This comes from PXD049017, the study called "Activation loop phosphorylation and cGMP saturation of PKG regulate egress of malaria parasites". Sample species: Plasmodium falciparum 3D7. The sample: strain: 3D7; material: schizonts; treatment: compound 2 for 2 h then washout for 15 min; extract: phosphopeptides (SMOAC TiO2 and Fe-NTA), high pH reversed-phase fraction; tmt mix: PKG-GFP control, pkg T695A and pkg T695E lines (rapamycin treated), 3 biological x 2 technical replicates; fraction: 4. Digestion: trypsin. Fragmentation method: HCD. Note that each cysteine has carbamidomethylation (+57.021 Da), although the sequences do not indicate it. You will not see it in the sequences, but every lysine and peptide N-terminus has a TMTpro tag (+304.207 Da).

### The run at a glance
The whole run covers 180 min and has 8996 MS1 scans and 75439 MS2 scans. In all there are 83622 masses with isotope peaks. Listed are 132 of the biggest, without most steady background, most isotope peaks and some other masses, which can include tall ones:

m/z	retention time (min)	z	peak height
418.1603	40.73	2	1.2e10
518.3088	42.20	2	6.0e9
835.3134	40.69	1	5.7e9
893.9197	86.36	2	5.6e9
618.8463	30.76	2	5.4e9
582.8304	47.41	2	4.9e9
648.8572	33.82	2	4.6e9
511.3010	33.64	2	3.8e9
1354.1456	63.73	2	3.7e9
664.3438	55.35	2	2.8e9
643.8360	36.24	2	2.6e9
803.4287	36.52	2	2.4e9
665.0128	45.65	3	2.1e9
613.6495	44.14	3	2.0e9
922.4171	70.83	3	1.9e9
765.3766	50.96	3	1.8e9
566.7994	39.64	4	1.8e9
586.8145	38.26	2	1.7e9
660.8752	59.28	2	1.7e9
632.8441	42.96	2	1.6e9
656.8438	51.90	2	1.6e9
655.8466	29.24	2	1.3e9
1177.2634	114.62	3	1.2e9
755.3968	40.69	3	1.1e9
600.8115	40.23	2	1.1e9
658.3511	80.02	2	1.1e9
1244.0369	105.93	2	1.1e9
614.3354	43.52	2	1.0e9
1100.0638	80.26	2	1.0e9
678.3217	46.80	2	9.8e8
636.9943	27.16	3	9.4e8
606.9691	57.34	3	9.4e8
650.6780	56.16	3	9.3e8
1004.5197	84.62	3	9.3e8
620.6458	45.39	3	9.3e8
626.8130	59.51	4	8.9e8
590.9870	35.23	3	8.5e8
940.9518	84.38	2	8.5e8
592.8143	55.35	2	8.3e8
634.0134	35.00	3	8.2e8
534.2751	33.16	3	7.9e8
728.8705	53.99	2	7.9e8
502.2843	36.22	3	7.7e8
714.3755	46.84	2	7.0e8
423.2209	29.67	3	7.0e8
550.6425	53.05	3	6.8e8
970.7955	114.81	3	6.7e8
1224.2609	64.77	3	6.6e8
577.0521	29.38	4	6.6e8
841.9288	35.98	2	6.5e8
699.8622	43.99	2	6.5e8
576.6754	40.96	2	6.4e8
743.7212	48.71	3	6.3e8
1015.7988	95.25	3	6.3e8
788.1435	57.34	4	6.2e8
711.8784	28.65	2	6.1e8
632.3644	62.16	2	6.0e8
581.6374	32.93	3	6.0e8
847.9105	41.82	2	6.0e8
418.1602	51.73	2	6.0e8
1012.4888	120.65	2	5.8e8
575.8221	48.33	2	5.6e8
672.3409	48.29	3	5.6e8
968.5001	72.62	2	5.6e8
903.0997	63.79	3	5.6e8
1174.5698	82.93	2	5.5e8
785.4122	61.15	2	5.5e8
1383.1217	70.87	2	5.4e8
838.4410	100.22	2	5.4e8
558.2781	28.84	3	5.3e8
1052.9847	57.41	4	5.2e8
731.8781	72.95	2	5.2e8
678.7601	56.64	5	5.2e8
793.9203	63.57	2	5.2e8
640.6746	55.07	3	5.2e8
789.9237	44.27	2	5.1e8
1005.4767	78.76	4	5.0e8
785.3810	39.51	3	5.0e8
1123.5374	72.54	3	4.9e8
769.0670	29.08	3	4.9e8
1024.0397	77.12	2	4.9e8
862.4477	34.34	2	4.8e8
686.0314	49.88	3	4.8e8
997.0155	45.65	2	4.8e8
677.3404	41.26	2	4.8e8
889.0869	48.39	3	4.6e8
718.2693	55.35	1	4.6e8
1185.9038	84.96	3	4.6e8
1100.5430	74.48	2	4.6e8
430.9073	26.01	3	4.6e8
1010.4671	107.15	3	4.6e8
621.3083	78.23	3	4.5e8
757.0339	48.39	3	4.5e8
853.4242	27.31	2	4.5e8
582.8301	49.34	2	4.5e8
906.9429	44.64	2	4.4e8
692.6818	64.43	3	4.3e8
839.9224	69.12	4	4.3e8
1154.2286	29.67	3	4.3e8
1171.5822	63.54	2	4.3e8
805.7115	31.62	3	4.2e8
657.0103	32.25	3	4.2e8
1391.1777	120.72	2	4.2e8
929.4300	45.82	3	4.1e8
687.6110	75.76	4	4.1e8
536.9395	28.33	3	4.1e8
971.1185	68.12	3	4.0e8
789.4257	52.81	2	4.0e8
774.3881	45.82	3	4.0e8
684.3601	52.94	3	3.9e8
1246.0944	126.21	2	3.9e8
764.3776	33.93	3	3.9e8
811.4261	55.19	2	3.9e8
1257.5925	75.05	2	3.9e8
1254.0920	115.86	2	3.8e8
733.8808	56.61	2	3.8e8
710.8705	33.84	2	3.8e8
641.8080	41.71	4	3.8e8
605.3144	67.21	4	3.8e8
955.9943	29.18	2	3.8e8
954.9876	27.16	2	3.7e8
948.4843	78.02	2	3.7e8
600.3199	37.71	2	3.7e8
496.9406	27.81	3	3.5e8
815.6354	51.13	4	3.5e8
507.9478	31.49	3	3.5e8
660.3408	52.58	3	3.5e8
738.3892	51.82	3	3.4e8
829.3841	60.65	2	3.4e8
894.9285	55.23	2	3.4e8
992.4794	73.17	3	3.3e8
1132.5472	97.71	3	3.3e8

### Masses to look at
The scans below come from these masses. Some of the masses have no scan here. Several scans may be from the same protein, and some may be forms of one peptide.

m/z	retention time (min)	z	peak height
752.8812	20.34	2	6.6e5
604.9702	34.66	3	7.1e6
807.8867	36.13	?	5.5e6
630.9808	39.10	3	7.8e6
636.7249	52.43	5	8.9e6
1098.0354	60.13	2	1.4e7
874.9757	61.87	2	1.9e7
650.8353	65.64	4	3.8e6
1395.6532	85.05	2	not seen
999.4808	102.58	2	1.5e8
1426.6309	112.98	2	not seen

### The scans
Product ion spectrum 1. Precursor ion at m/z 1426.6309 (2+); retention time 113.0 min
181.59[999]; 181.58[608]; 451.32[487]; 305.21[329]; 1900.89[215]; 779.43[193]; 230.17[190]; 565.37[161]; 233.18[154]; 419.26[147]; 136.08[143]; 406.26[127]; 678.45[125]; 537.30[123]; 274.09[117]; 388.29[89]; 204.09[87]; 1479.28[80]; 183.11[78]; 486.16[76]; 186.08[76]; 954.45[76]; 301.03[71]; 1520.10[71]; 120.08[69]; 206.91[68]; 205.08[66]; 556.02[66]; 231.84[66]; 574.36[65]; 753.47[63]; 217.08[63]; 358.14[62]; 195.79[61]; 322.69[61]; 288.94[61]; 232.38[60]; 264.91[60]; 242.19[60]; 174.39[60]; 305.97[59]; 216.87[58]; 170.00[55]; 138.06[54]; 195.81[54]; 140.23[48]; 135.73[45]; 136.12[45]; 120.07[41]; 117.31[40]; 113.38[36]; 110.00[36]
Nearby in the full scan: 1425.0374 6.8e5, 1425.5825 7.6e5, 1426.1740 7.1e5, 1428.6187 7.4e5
Fragment matches: 451.32 = y(1), 565.37 = y(2), 678.45 = y(3), 406.26 = b(1), 537.30 = b(2), 779.43 = b(4), 305.21 = tag ion
Sequence: TMLEMNGNEDS(+79.97)CQS(+79.97)IINK (prob. 90%)
From: At4g15545-like C-terminal domain-containing protein (PF3D7_0914400, Q8I308)

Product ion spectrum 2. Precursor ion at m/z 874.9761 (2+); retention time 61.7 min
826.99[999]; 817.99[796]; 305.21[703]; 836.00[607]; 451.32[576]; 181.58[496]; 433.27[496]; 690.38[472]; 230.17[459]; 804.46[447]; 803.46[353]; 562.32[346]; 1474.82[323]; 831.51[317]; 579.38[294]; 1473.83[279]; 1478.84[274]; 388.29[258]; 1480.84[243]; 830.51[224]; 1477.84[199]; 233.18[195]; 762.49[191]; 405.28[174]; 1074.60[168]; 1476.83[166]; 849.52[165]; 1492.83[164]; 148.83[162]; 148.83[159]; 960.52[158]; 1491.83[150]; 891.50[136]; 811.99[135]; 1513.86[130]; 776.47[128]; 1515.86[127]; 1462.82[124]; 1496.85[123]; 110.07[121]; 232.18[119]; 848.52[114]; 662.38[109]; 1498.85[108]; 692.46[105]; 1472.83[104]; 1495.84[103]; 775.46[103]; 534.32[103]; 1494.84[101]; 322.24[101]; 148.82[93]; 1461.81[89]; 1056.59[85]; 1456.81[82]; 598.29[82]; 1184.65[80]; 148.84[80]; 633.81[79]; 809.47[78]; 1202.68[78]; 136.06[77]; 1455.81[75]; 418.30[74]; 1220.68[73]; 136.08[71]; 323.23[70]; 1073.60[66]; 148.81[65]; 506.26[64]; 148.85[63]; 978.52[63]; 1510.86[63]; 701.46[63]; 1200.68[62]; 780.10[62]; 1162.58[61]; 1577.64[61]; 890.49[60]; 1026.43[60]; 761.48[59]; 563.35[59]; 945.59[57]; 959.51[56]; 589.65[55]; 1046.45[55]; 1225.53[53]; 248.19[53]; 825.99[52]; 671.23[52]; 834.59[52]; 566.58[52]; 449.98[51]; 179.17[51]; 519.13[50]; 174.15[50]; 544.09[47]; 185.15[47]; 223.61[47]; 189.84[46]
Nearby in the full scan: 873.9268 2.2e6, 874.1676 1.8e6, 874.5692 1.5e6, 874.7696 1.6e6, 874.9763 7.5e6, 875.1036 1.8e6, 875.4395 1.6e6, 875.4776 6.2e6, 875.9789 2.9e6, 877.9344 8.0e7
Fragment matches: 451.32 = y(1), 579.38 = y(2), 692.46 = y(3), 433.27 = b(1), 562.32 = b(2), 690.38 = b(3), 803.46 = b(4), 890.49 = b(5), 761.48 = y(4)-H3PO4, 848.52 = y(5)-H3PO4, 959.51 = b(6)-H3PO4, 405.28 = a(1), 534.32 = a(2), 662.38 = a(3), 775.46 = a(4), 825.99 = precursor-H3PO4 2+, 305.21 = tag ion
Sequence: QEQLSS(+79.97)IQK (prob. 98%)
From: At4g15545-like C-terminal domain-containing protein (PF3D7_0914400, Q8I308)

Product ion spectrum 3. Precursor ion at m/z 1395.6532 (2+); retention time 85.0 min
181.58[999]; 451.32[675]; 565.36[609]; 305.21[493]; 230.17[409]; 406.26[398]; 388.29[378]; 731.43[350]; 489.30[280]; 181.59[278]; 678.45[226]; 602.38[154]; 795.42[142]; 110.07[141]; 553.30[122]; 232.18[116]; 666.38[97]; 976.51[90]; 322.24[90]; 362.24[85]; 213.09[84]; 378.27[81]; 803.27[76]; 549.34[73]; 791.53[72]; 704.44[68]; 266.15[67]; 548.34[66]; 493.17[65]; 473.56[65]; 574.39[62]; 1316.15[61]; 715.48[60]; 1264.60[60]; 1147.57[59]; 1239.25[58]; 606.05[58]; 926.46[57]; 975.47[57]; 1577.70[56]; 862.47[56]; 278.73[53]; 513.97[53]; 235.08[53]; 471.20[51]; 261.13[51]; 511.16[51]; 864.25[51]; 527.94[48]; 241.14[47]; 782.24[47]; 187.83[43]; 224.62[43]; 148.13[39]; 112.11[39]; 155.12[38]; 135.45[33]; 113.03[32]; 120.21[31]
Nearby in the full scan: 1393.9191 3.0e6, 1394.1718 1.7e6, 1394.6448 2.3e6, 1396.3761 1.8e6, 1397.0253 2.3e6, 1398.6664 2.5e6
Fragment matches: 451.32 = y(1), 565.36 = y(2), 678.45 = y(3), 791.53 = y(4), 406.26 = b(1), 553.30 = b(2), 666.38 = b(3), 795.42 = b(4), 926.46 = b(5), 548.34 = y(2)-NH3, 489.30 = b(2)-CH4SO, 602.38 = b(3)-CH4SO, 731.43 = b(4)-CH4SO, 862.47 = b(5)-CH4SO, 976.51 = b(6)-CH4SO, 1147.57 = b(8)-CH4SO, 378.27 = a(1), 305.21 = tag ion, 549.34 = y(2)-NH3 M+1
Sequence: TM(+15.99)LEMNGNEDSCQS(+79.97)IINK picked at isotope +2 (prob. 60%); else TM(+15.99)LEMNGNEDS(+79.97)CQSIINK picked at isotope +2 (prob. 35%)
The doubt is over which residue is modified.
From: At4g15545-like C-terminal domain-containing protein (PF3D7_0914400, Q8I308)

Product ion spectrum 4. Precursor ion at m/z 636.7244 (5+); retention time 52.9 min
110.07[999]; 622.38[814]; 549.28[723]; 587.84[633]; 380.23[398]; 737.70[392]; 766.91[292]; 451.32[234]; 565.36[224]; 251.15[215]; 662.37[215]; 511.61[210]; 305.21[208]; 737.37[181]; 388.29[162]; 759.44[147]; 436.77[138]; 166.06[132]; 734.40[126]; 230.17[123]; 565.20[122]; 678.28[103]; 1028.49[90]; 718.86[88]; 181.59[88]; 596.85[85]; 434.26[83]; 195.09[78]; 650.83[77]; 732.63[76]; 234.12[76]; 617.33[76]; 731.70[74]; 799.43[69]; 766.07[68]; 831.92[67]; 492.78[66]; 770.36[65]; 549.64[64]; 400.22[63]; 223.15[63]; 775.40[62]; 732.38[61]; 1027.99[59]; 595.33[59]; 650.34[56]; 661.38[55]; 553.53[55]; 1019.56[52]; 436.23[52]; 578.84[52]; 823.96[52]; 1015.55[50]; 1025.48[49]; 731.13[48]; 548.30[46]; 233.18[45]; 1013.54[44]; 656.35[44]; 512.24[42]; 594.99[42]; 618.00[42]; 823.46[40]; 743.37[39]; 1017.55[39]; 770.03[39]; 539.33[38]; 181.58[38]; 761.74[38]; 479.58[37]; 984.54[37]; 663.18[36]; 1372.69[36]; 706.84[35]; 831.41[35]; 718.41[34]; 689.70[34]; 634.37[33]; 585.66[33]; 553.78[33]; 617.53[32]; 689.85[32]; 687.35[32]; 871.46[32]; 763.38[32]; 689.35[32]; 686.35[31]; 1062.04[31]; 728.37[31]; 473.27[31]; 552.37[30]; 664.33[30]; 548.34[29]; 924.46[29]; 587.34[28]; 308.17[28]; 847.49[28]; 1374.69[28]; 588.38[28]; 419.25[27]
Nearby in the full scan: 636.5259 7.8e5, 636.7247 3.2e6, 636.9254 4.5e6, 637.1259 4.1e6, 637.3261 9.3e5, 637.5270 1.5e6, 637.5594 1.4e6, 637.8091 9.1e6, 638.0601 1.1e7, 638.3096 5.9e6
Fragment matches: 451.32 = y(1), 565.36 = y(2), 622.38 = y(3), 759.44 = y(4), 380.23 = y(4) 2+, 436.77 = y(5) 2+, 512.24 = y(10) 3+, 434.26 = b(1), 549.28 = b(2), 662.37 = b(3), 799.43 = b(4), 400.22 = b(4) 2+, 473.27 = b(7) 3+, 766.91 = b(8) 2+, 511.61 = b(8) 3+, 823.46 = b(9) 2+, 594.99 = b(10) 3+, 770.03 = b(14) 3+, 548.34 = y(2)-NH3, 650.34 = y(9)-H3PO4 2+, 718.86 = y(10)-H3PO4 2+, 634.37 = a(3), 195.09 = internal-HG, 223.15 = internal-IH-CO, 251.15 = internal-IH, 308.17 = internal-IHG, 734.40 = internal-GKED, 110.07 = imm. H, 305.21 = tag ion, 595.33 = b(10) 3+ M+1, 650.83 = y(9)-H3PO4 2+ M+1, 770.36 = b(14) 3+ M+1, 823.96 = b(9) 2+ M+1
Sequence: EDIHGKEDIHS(+79.97)NEDIHGNK (prob. 99%)
From: Vacuolar protein sorting-associated protein 51, putative (PF3D7_0103100, Q8I2A9)

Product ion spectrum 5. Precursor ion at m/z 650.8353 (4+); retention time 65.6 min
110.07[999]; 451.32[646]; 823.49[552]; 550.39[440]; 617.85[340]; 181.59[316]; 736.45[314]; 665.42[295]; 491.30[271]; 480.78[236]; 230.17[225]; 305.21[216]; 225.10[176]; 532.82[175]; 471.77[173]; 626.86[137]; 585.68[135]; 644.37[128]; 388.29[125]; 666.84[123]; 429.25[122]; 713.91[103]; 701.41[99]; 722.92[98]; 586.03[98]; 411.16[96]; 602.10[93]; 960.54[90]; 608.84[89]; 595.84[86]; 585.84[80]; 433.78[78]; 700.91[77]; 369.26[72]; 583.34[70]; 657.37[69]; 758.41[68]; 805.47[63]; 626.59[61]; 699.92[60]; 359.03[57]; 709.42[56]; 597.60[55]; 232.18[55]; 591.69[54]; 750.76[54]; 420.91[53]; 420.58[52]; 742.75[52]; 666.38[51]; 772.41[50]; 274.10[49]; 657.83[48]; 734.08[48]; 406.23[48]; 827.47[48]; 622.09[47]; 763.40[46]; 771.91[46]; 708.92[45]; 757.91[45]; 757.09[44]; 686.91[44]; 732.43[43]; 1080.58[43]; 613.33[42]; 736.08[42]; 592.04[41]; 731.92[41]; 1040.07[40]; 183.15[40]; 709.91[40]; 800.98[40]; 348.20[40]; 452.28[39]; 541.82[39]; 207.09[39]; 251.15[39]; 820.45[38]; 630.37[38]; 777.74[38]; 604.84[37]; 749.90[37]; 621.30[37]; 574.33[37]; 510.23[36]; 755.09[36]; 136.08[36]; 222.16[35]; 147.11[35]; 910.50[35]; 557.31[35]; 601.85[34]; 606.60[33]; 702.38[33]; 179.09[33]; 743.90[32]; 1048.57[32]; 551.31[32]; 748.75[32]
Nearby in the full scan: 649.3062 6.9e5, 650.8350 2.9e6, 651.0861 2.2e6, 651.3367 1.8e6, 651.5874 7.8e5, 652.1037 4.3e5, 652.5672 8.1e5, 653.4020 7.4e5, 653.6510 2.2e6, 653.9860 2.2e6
Fragment matches: 451.32 = y(1), 550.39 = y(2), 665.42 = y(3), 736.45 = y(4), 823.49 = y(5), 960.54 = y(6), 480.78 = y(6) 2+, 585.84 = y(8) 2+, 369.26 = b(1) 2+, 433.78 = b(2) 2+, 491.30 = b(3) 2+, 805.47 = y(5)-H2O, 471.77 = y(6)-H2O 2+, 532.82 = b(4)-H3PO4 2+, 583.34 = b(5)-H3PO4 2+, 666.84 = b(6)-H3PO4 2+, 771.91 = b(8)-H3PO4 2+, 207.09 = internal-HS-H2O, 225.10 = internal-HS, 251.15 = internal-LH, 274.10 = internal-SAD, 348.20 = internal-PLH, 411.16 = internal-HSAD, 621.30 = internal-PLHSAD, 110.07 = imm. H, 305.21 = tag ion, 772.41 = b(8)-H3PO4 2+ M+1
Sequence: KEDT(+79.97)TS(+79.97)PLHSADVK (prob. 75%); else KEDTT(+79.97)S(+79.97)PLHSADVK (prob. 25%)
The doubt is over which residue is modified.
From: DNA-directed DNA polymerase (PF3D7_0630300, C6KTD8)

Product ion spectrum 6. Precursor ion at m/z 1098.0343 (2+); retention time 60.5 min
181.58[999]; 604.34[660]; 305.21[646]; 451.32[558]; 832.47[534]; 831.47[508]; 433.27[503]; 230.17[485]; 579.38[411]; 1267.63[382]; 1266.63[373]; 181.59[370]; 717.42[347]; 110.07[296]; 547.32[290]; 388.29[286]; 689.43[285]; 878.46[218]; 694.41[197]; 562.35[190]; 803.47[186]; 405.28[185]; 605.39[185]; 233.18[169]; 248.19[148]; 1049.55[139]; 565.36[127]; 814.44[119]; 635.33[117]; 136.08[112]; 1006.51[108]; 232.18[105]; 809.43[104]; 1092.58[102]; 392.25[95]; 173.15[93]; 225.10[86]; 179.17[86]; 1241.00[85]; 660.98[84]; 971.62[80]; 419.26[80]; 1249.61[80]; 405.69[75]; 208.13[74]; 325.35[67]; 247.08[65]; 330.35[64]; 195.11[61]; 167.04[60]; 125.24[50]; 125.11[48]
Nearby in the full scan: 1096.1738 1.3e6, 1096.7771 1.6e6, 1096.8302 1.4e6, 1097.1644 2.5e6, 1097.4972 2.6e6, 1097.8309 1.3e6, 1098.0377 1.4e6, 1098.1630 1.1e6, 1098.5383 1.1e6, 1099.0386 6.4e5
Fragment matches: 451.32 = y(1), 579.38 = y(2), 694.41 = y(3), 809.43 = y(4), 433.27 = b(1), 547.32 = b(2), 604.34 = b(3), 717.42 = b(4), 831.47 = b(5), 562.35 = y(2)-NH3, 878.46 = y(5)-H3PO4, 1006.51 = y(6)-H3PO4, 1266.63 = y(8)-H3PO4, 814.44 = b(5)-NH3, 405.28 = a(1), 689.43 = a(4), 803.47 = a(5), 136.08 = imm. Y, 305.21 = tag ion, 832.47 = b(5) M+1, 1267.63 = y(8)-H3PO4 M+1
Sequence: QNGINPYQS(+79.97)DDQK (prob. 99%)
From: DNA-directed DNA polymerase (PF3D7_0630300, C6KTD8)

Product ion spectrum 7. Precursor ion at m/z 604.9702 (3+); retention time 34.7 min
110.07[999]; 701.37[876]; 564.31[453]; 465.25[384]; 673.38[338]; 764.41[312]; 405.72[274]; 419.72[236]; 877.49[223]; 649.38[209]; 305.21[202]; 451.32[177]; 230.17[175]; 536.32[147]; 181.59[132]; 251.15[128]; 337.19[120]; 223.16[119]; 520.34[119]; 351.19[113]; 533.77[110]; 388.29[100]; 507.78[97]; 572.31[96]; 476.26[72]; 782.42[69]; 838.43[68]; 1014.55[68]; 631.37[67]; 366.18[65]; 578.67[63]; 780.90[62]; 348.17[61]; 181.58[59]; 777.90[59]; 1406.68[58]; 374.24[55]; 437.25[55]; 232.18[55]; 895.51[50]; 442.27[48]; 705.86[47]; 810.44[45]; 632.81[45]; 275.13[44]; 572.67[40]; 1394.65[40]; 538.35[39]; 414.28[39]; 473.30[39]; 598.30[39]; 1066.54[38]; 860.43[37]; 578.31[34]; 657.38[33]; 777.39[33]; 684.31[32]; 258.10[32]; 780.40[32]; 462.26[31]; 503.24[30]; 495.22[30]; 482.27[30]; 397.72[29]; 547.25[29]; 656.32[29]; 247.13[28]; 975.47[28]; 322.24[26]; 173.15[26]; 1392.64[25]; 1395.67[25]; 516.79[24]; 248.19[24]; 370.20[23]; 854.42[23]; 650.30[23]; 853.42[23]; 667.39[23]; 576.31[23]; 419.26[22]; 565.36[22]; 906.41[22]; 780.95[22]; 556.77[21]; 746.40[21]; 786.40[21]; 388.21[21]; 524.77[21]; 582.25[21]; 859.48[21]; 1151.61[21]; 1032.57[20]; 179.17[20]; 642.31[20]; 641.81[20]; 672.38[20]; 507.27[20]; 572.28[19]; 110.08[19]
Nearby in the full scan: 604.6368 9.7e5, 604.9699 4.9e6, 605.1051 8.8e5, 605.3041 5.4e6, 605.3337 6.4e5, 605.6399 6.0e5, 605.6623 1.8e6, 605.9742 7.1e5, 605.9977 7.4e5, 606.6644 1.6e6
Fragment matches: 451.32 = y(1), 975.47 = y(5), 556.77 = y(6) 2+, 465.25 = b(1), 564.31 = b(2), 701.37 = b(3), 351.19 = b(3) 2+, 838.43 = b(4), 419.72 = b(4) 2+, 476.26 = b(5) 2+, 1066.54 = b(6), 533.77 = b(6) 2+, 598.30 = b(7) 2+, 520.34 = y(2)-H3PO4, 649.38 = y(3)-H3PO4, 764.41 = y(4)-H3PO4, 877.49 = y(5)-H3PO4, 1014.55 = y(6)-H3PO4, 507.78 = y(6)-H3PO4 2+, 1151.61 = y(7)-H3PO4, 576.31 = y(7)-H3PO4 2+, 524.77 = b(6)-H2O 2+, 632.81 = b(8)-H3PO4 2+, 437.25 = a(1), 536.32 = a(2), 673.38 = a(3), 810.44 = a(4), 572.31 = precursor-H3PO4 3+, 223.16 = internal-HL-CO, 247.13 = internal-HH-CO, 251.15 = internal-HL, 275.13 = internal-HH, 366.18 = internal-HLD, 388.21 = internal-HHL, 495.22 = internal-HLDE, 503.24 = internal-HHLD, 110.07 = imm. H, 305.21 = tag ion
Sequence: CVHHLDES(+79.97)K (prob. 99%)
From: Vacuolar protein sorting-associated protein 51, putative (PF3D7_0103100, Q8I2A9)

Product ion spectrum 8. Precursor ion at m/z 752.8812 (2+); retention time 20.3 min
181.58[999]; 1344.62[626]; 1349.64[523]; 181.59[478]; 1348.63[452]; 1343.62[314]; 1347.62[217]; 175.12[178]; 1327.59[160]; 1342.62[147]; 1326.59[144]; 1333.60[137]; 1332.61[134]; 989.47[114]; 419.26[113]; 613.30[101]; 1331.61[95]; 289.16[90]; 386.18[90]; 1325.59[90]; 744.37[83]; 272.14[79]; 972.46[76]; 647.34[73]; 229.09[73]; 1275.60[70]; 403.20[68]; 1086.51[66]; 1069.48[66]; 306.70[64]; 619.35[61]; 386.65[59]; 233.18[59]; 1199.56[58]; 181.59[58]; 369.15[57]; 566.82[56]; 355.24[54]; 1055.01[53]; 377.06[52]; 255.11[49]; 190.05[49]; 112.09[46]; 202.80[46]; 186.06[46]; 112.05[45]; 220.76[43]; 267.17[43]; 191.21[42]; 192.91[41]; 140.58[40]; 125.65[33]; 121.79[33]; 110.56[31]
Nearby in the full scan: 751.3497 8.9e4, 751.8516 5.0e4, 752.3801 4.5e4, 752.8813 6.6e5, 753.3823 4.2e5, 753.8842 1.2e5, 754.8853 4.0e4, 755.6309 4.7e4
Fragment matches: 175.12 = y(1), 289.16 = y(2), 403.20 = y(3), 744.37 = y(6), 972.46 = y(8), 1086.51 = y(9), 419.26 = b(1), 647.34 = b(3), 272.14 = y(2)-NH3, 386.18 = y(3)-NH3, 1069.48 = y(9)-NH3, 1199.56 = b(8)-NH3, 619.35 = a(3), 112.09 = imm. R-NH3
Sequence: NNNNINNNNR (prob. 99%)
From: RAP domain-containing protein (PF3D7_0523700, Q8I3M8)

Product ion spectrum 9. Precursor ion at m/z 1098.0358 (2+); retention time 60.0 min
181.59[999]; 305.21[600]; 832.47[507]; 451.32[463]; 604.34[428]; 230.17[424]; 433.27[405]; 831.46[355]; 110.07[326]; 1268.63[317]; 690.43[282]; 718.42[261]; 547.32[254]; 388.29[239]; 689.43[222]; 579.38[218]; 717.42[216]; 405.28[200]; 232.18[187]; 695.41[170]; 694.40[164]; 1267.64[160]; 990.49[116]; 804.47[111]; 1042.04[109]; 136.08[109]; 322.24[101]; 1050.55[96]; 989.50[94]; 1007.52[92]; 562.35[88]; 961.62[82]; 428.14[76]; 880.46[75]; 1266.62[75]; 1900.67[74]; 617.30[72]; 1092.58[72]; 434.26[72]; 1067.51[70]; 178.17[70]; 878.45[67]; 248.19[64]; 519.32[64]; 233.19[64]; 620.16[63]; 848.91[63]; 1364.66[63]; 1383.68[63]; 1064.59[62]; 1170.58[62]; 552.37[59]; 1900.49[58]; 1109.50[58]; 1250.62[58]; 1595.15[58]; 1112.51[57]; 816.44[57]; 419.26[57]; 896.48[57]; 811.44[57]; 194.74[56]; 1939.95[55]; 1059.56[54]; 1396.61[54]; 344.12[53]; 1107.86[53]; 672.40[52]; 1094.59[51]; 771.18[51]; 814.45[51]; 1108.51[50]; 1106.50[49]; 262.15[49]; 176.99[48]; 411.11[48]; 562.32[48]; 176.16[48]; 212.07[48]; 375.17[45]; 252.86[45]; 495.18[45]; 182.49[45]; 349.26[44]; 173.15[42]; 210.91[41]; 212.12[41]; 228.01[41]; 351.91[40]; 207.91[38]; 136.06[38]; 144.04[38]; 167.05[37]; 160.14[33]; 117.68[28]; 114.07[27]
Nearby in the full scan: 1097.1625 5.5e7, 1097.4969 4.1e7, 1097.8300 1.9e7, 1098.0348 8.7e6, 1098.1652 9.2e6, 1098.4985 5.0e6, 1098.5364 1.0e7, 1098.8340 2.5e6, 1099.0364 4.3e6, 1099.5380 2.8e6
The same precursor as scan 6 and at about the same time. Shared peaks include that scan's b(1), b(2), b(3), b(4), b(5), y(1), y(2) and y(3).
Fragment matches: 451.32 = y(1), 579.38 = y(2), 694.40 = y(3), 433.27 = b(1), 547.32 = b(2), 604.34 = b(3), 717.42 = b(4), 831.46 = b(5), 562.35 = y(2)-NH3, 878.45 = y(5)-H3PO4, 1266.62 = y(8)-H3PO4, 405.28 = a(1), 519.32 = a(2), 689.43 = a(4), 375.17 = internal-NPY, 136.08 = imm. Y, 305.21 = tag ion
Sequence: QNGINPYQS(+79.97)DDQK (prob. 90%); else QNGINPY(+79.97)QSDDQK (prob. 10%)
The doubt is over which residue is modified.
From: DNA-directed DNA polymerase (PF3D7_0630300, C6KTD8)

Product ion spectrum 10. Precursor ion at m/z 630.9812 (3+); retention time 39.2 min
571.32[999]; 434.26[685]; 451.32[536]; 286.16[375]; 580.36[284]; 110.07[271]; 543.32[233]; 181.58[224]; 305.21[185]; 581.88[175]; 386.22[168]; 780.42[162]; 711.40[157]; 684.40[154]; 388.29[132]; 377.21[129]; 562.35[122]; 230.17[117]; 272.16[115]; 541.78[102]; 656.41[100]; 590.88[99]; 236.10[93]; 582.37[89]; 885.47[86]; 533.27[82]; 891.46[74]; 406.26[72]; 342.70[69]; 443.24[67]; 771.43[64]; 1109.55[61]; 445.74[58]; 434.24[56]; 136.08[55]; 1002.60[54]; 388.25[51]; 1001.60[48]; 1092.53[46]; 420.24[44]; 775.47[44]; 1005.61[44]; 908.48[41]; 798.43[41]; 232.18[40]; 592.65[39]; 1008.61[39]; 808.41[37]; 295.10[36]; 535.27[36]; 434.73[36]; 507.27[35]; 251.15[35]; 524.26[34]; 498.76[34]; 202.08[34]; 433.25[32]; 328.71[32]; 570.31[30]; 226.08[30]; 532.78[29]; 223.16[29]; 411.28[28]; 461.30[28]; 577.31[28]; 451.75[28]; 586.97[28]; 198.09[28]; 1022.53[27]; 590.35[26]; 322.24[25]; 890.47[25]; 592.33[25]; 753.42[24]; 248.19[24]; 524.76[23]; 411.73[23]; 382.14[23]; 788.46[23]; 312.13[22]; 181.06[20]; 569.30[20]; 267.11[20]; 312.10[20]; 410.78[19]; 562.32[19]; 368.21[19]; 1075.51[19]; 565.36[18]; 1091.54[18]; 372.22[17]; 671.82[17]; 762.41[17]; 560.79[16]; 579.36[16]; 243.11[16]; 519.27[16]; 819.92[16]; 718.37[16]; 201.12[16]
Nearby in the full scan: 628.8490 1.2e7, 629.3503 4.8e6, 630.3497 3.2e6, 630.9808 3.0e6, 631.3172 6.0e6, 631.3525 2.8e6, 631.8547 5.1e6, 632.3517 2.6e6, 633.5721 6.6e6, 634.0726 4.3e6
Fragment matches: 451.32 = y(1), 580.36 = y(2), 711.40 = y(3), 434.26 = b(1), 571.32 = b(2), 286.16 = b(2) 2+, 684.40 = b(3), 342.70 = b(3) 2+, 771.43 = b(4), 386.22 = b(4) 2+, 885.47 = b(5), 443.24 = b(5) 2+, 507.27 = b(6) 2+, 562.35 = y(2)-H2O, 780.42 = y(4)-H3PO4, 908.48 = y(5)-H3PO4, 1022.53 = y(6)-H3PO4, 1109.55 = y(7)-H3PO4, 753.42 = b(4)-H2O, 377.21 = b(4)-H2O 2+, 434.24 = b(5)-H2O 2+, 434.73 = b(5)-NH3 2+, 498.76 = b(6)-NH3 2+, 541.78 = b(7)-H3PO4 2+, 671.82 = b(9)-H3PO4 2+, 406.26 = a(1), 543.32 = a(2), 656.41 = a(3), 201.12 = internal-IS, 202.08 = internal-SN, 223.16 = internal-HI-CO, 243.11 = internal-NQ, 251.15 = internal-HI, 110.07 = imm. H, 305.21 = tag ion
Sequence: EHISNQS(+79.97)MEK (prob. 99%)
From: DNA-directed DNA polymerase (PF3D7_0630300, C6KTD8)

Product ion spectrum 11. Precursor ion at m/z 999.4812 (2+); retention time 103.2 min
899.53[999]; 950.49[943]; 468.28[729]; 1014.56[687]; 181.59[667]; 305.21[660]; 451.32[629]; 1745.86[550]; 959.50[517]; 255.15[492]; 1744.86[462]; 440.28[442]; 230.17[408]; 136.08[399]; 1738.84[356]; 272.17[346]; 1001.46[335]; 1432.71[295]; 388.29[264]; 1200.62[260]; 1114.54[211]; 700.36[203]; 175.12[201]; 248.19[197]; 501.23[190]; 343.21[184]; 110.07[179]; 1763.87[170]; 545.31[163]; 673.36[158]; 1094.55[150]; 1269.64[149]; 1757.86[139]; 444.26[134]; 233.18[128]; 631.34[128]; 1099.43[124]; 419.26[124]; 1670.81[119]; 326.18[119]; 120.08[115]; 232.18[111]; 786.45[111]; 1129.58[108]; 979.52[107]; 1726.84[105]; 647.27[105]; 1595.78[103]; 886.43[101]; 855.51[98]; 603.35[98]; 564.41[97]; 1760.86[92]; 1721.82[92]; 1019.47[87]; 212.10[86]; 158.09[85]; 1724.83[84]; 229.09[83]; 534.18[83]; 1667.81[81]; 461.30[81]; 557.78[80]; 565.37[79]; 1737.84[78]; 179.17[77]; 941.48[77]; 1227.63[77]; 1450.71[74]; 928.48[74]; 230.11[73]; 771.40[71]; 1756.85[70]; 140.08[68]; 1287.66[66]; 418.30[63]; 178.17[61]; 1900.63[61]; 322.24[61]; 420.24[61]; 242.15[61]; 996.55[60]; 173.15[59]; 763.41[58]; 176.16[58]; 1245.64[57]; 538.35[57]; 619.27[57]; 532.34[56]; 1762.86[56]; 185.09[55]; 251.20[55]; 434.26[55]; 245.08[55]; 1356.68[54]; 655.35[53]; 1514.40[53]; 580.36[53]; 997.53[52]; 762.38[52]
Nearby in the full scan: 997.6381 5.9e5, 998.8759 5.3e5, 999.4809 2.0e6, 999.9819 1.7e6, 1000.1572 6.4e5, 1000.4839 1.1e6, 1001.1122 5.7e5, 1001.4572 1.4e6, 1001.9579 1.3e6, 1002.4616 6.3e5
Fragment matches: 175.12 = y(1), 272.17 = y(2), 343.21 = y(3), 444.26 = y(4), 545.31 = y(5), 673.36 = y(6), 786.45 = y(7), 899.53 = y(8), 1014.56 = y(9), 1129.58 = y(10), 1200.62 = y(11), 468.28 = b(1), 631.34 = b(2), 1099.43 = b(6), 158.09 = y(1)-NH3, 255.15 = y(2)-NH3, 326.18 = y(3)-NH3, 655.35 = y(6)-H2O, 996.55 = y(9)-H2O, 997.53 = y(9)-NH3, 1269.64 = y(12)-H3PO4, 1432.71 = y(13)-H3PO4, 700.36 = b(3)-H3PO4, 771.40 = b(4)-H3PO4, 886.43 = b(5)-H3PO4, 1001.46 = b(6)-H3PO4, 1114.54 = b(7)-H3PO4, 1227.63 = b(8)-H3PO4, 440.28 = a(1), 603.35 = a(2), 950.49 = precursor-H3PO4 2+, 212.10 = internal-QT-H2O, 230.11 = internal-QT, 242.15 = internal-LQ, 136.08 = imm. Y, 305.21 = tag ion
Sequence: YYS(+79.97)ADDLLQTTAPR (prob. 99%)
From: At4g15545-like C-terminal domain-containing protein (PF3D7_0914400, Q8I308)

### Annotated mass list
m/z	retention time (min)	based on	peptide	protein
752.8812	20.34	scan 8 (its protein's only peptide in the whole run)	NNNNINNNNR	RAP domain-containing protein (Q8I3M8) (rests on one peptide)
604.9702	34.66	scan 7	CVHHLDES(+79.97)K	Vacuolar protein sorting-associated protein 51, putative (Q8I2A9)
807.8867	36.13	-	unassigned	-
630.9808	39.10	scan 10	EHISNQS(+79.97)MEK	DNA-directed DNA polymerase (C6KTD8)
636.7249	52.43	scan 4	EDIHGKEDIHS(+79.97)NEDIHGNK	Vacuolar protein sorting-associated protein 51, putative (Q8I2A9)
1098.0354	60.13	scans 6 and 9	QNGINPYQS(+79.97)DDQK	DNA-directed DNA polymerase (C6KTD8)
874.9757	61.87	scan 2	QEQLSS(+79.97)IQK	At4g15545-like C-terminal domain-containing protein (Q8I308)
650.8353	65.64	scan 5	KEDT(+79.97)TS(+79.97)PLHSADVK (site uncertain)	DNA-directed DNA polymerase (C6KTD8)
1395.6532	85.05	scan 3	TM(+15.99)LEMNGNEDSCQS(+79.97)IINK picked at isotope +2 (site uncertain)	At4g15545-like C-terminal domain-containing protein (Q8I308)
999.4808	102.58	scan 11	YYS(+79.97)ADDLLQTTAPR	At4g15545-like C-terminal domain-containing protein (Q8I308)
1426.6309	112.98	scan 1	TMLEMNGNEDS(+79.97)CQS(+79.97)IINK	At4g15545-like C-terminal domain-containing protein (Q8I308)

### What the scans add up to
- Scans 1, 2, 3 and 11: 3 peptides of At4g15545-like C-terminal domain-containing protein (PF3D7_0914400, Q8I308). These scans cover residues 53-61 and 124-155 of its 249 residues.
- Scans 4 and 7: 2 peptides of Vacuolar protein sorting-associated protein 51, putative (PF3D7_0103100, Q8I2A9). These scans cover residues 331-339 and 851-869 of its 1634 residues.
- Scans 5, 6, 9 and 10: 3 peptides of DNA-directed DNA polymerase (PF3D7_0630300, C6KTD8). These scans cover residues 1326-1339, 1370-1379 and 2570-2582 of its 2907 residues.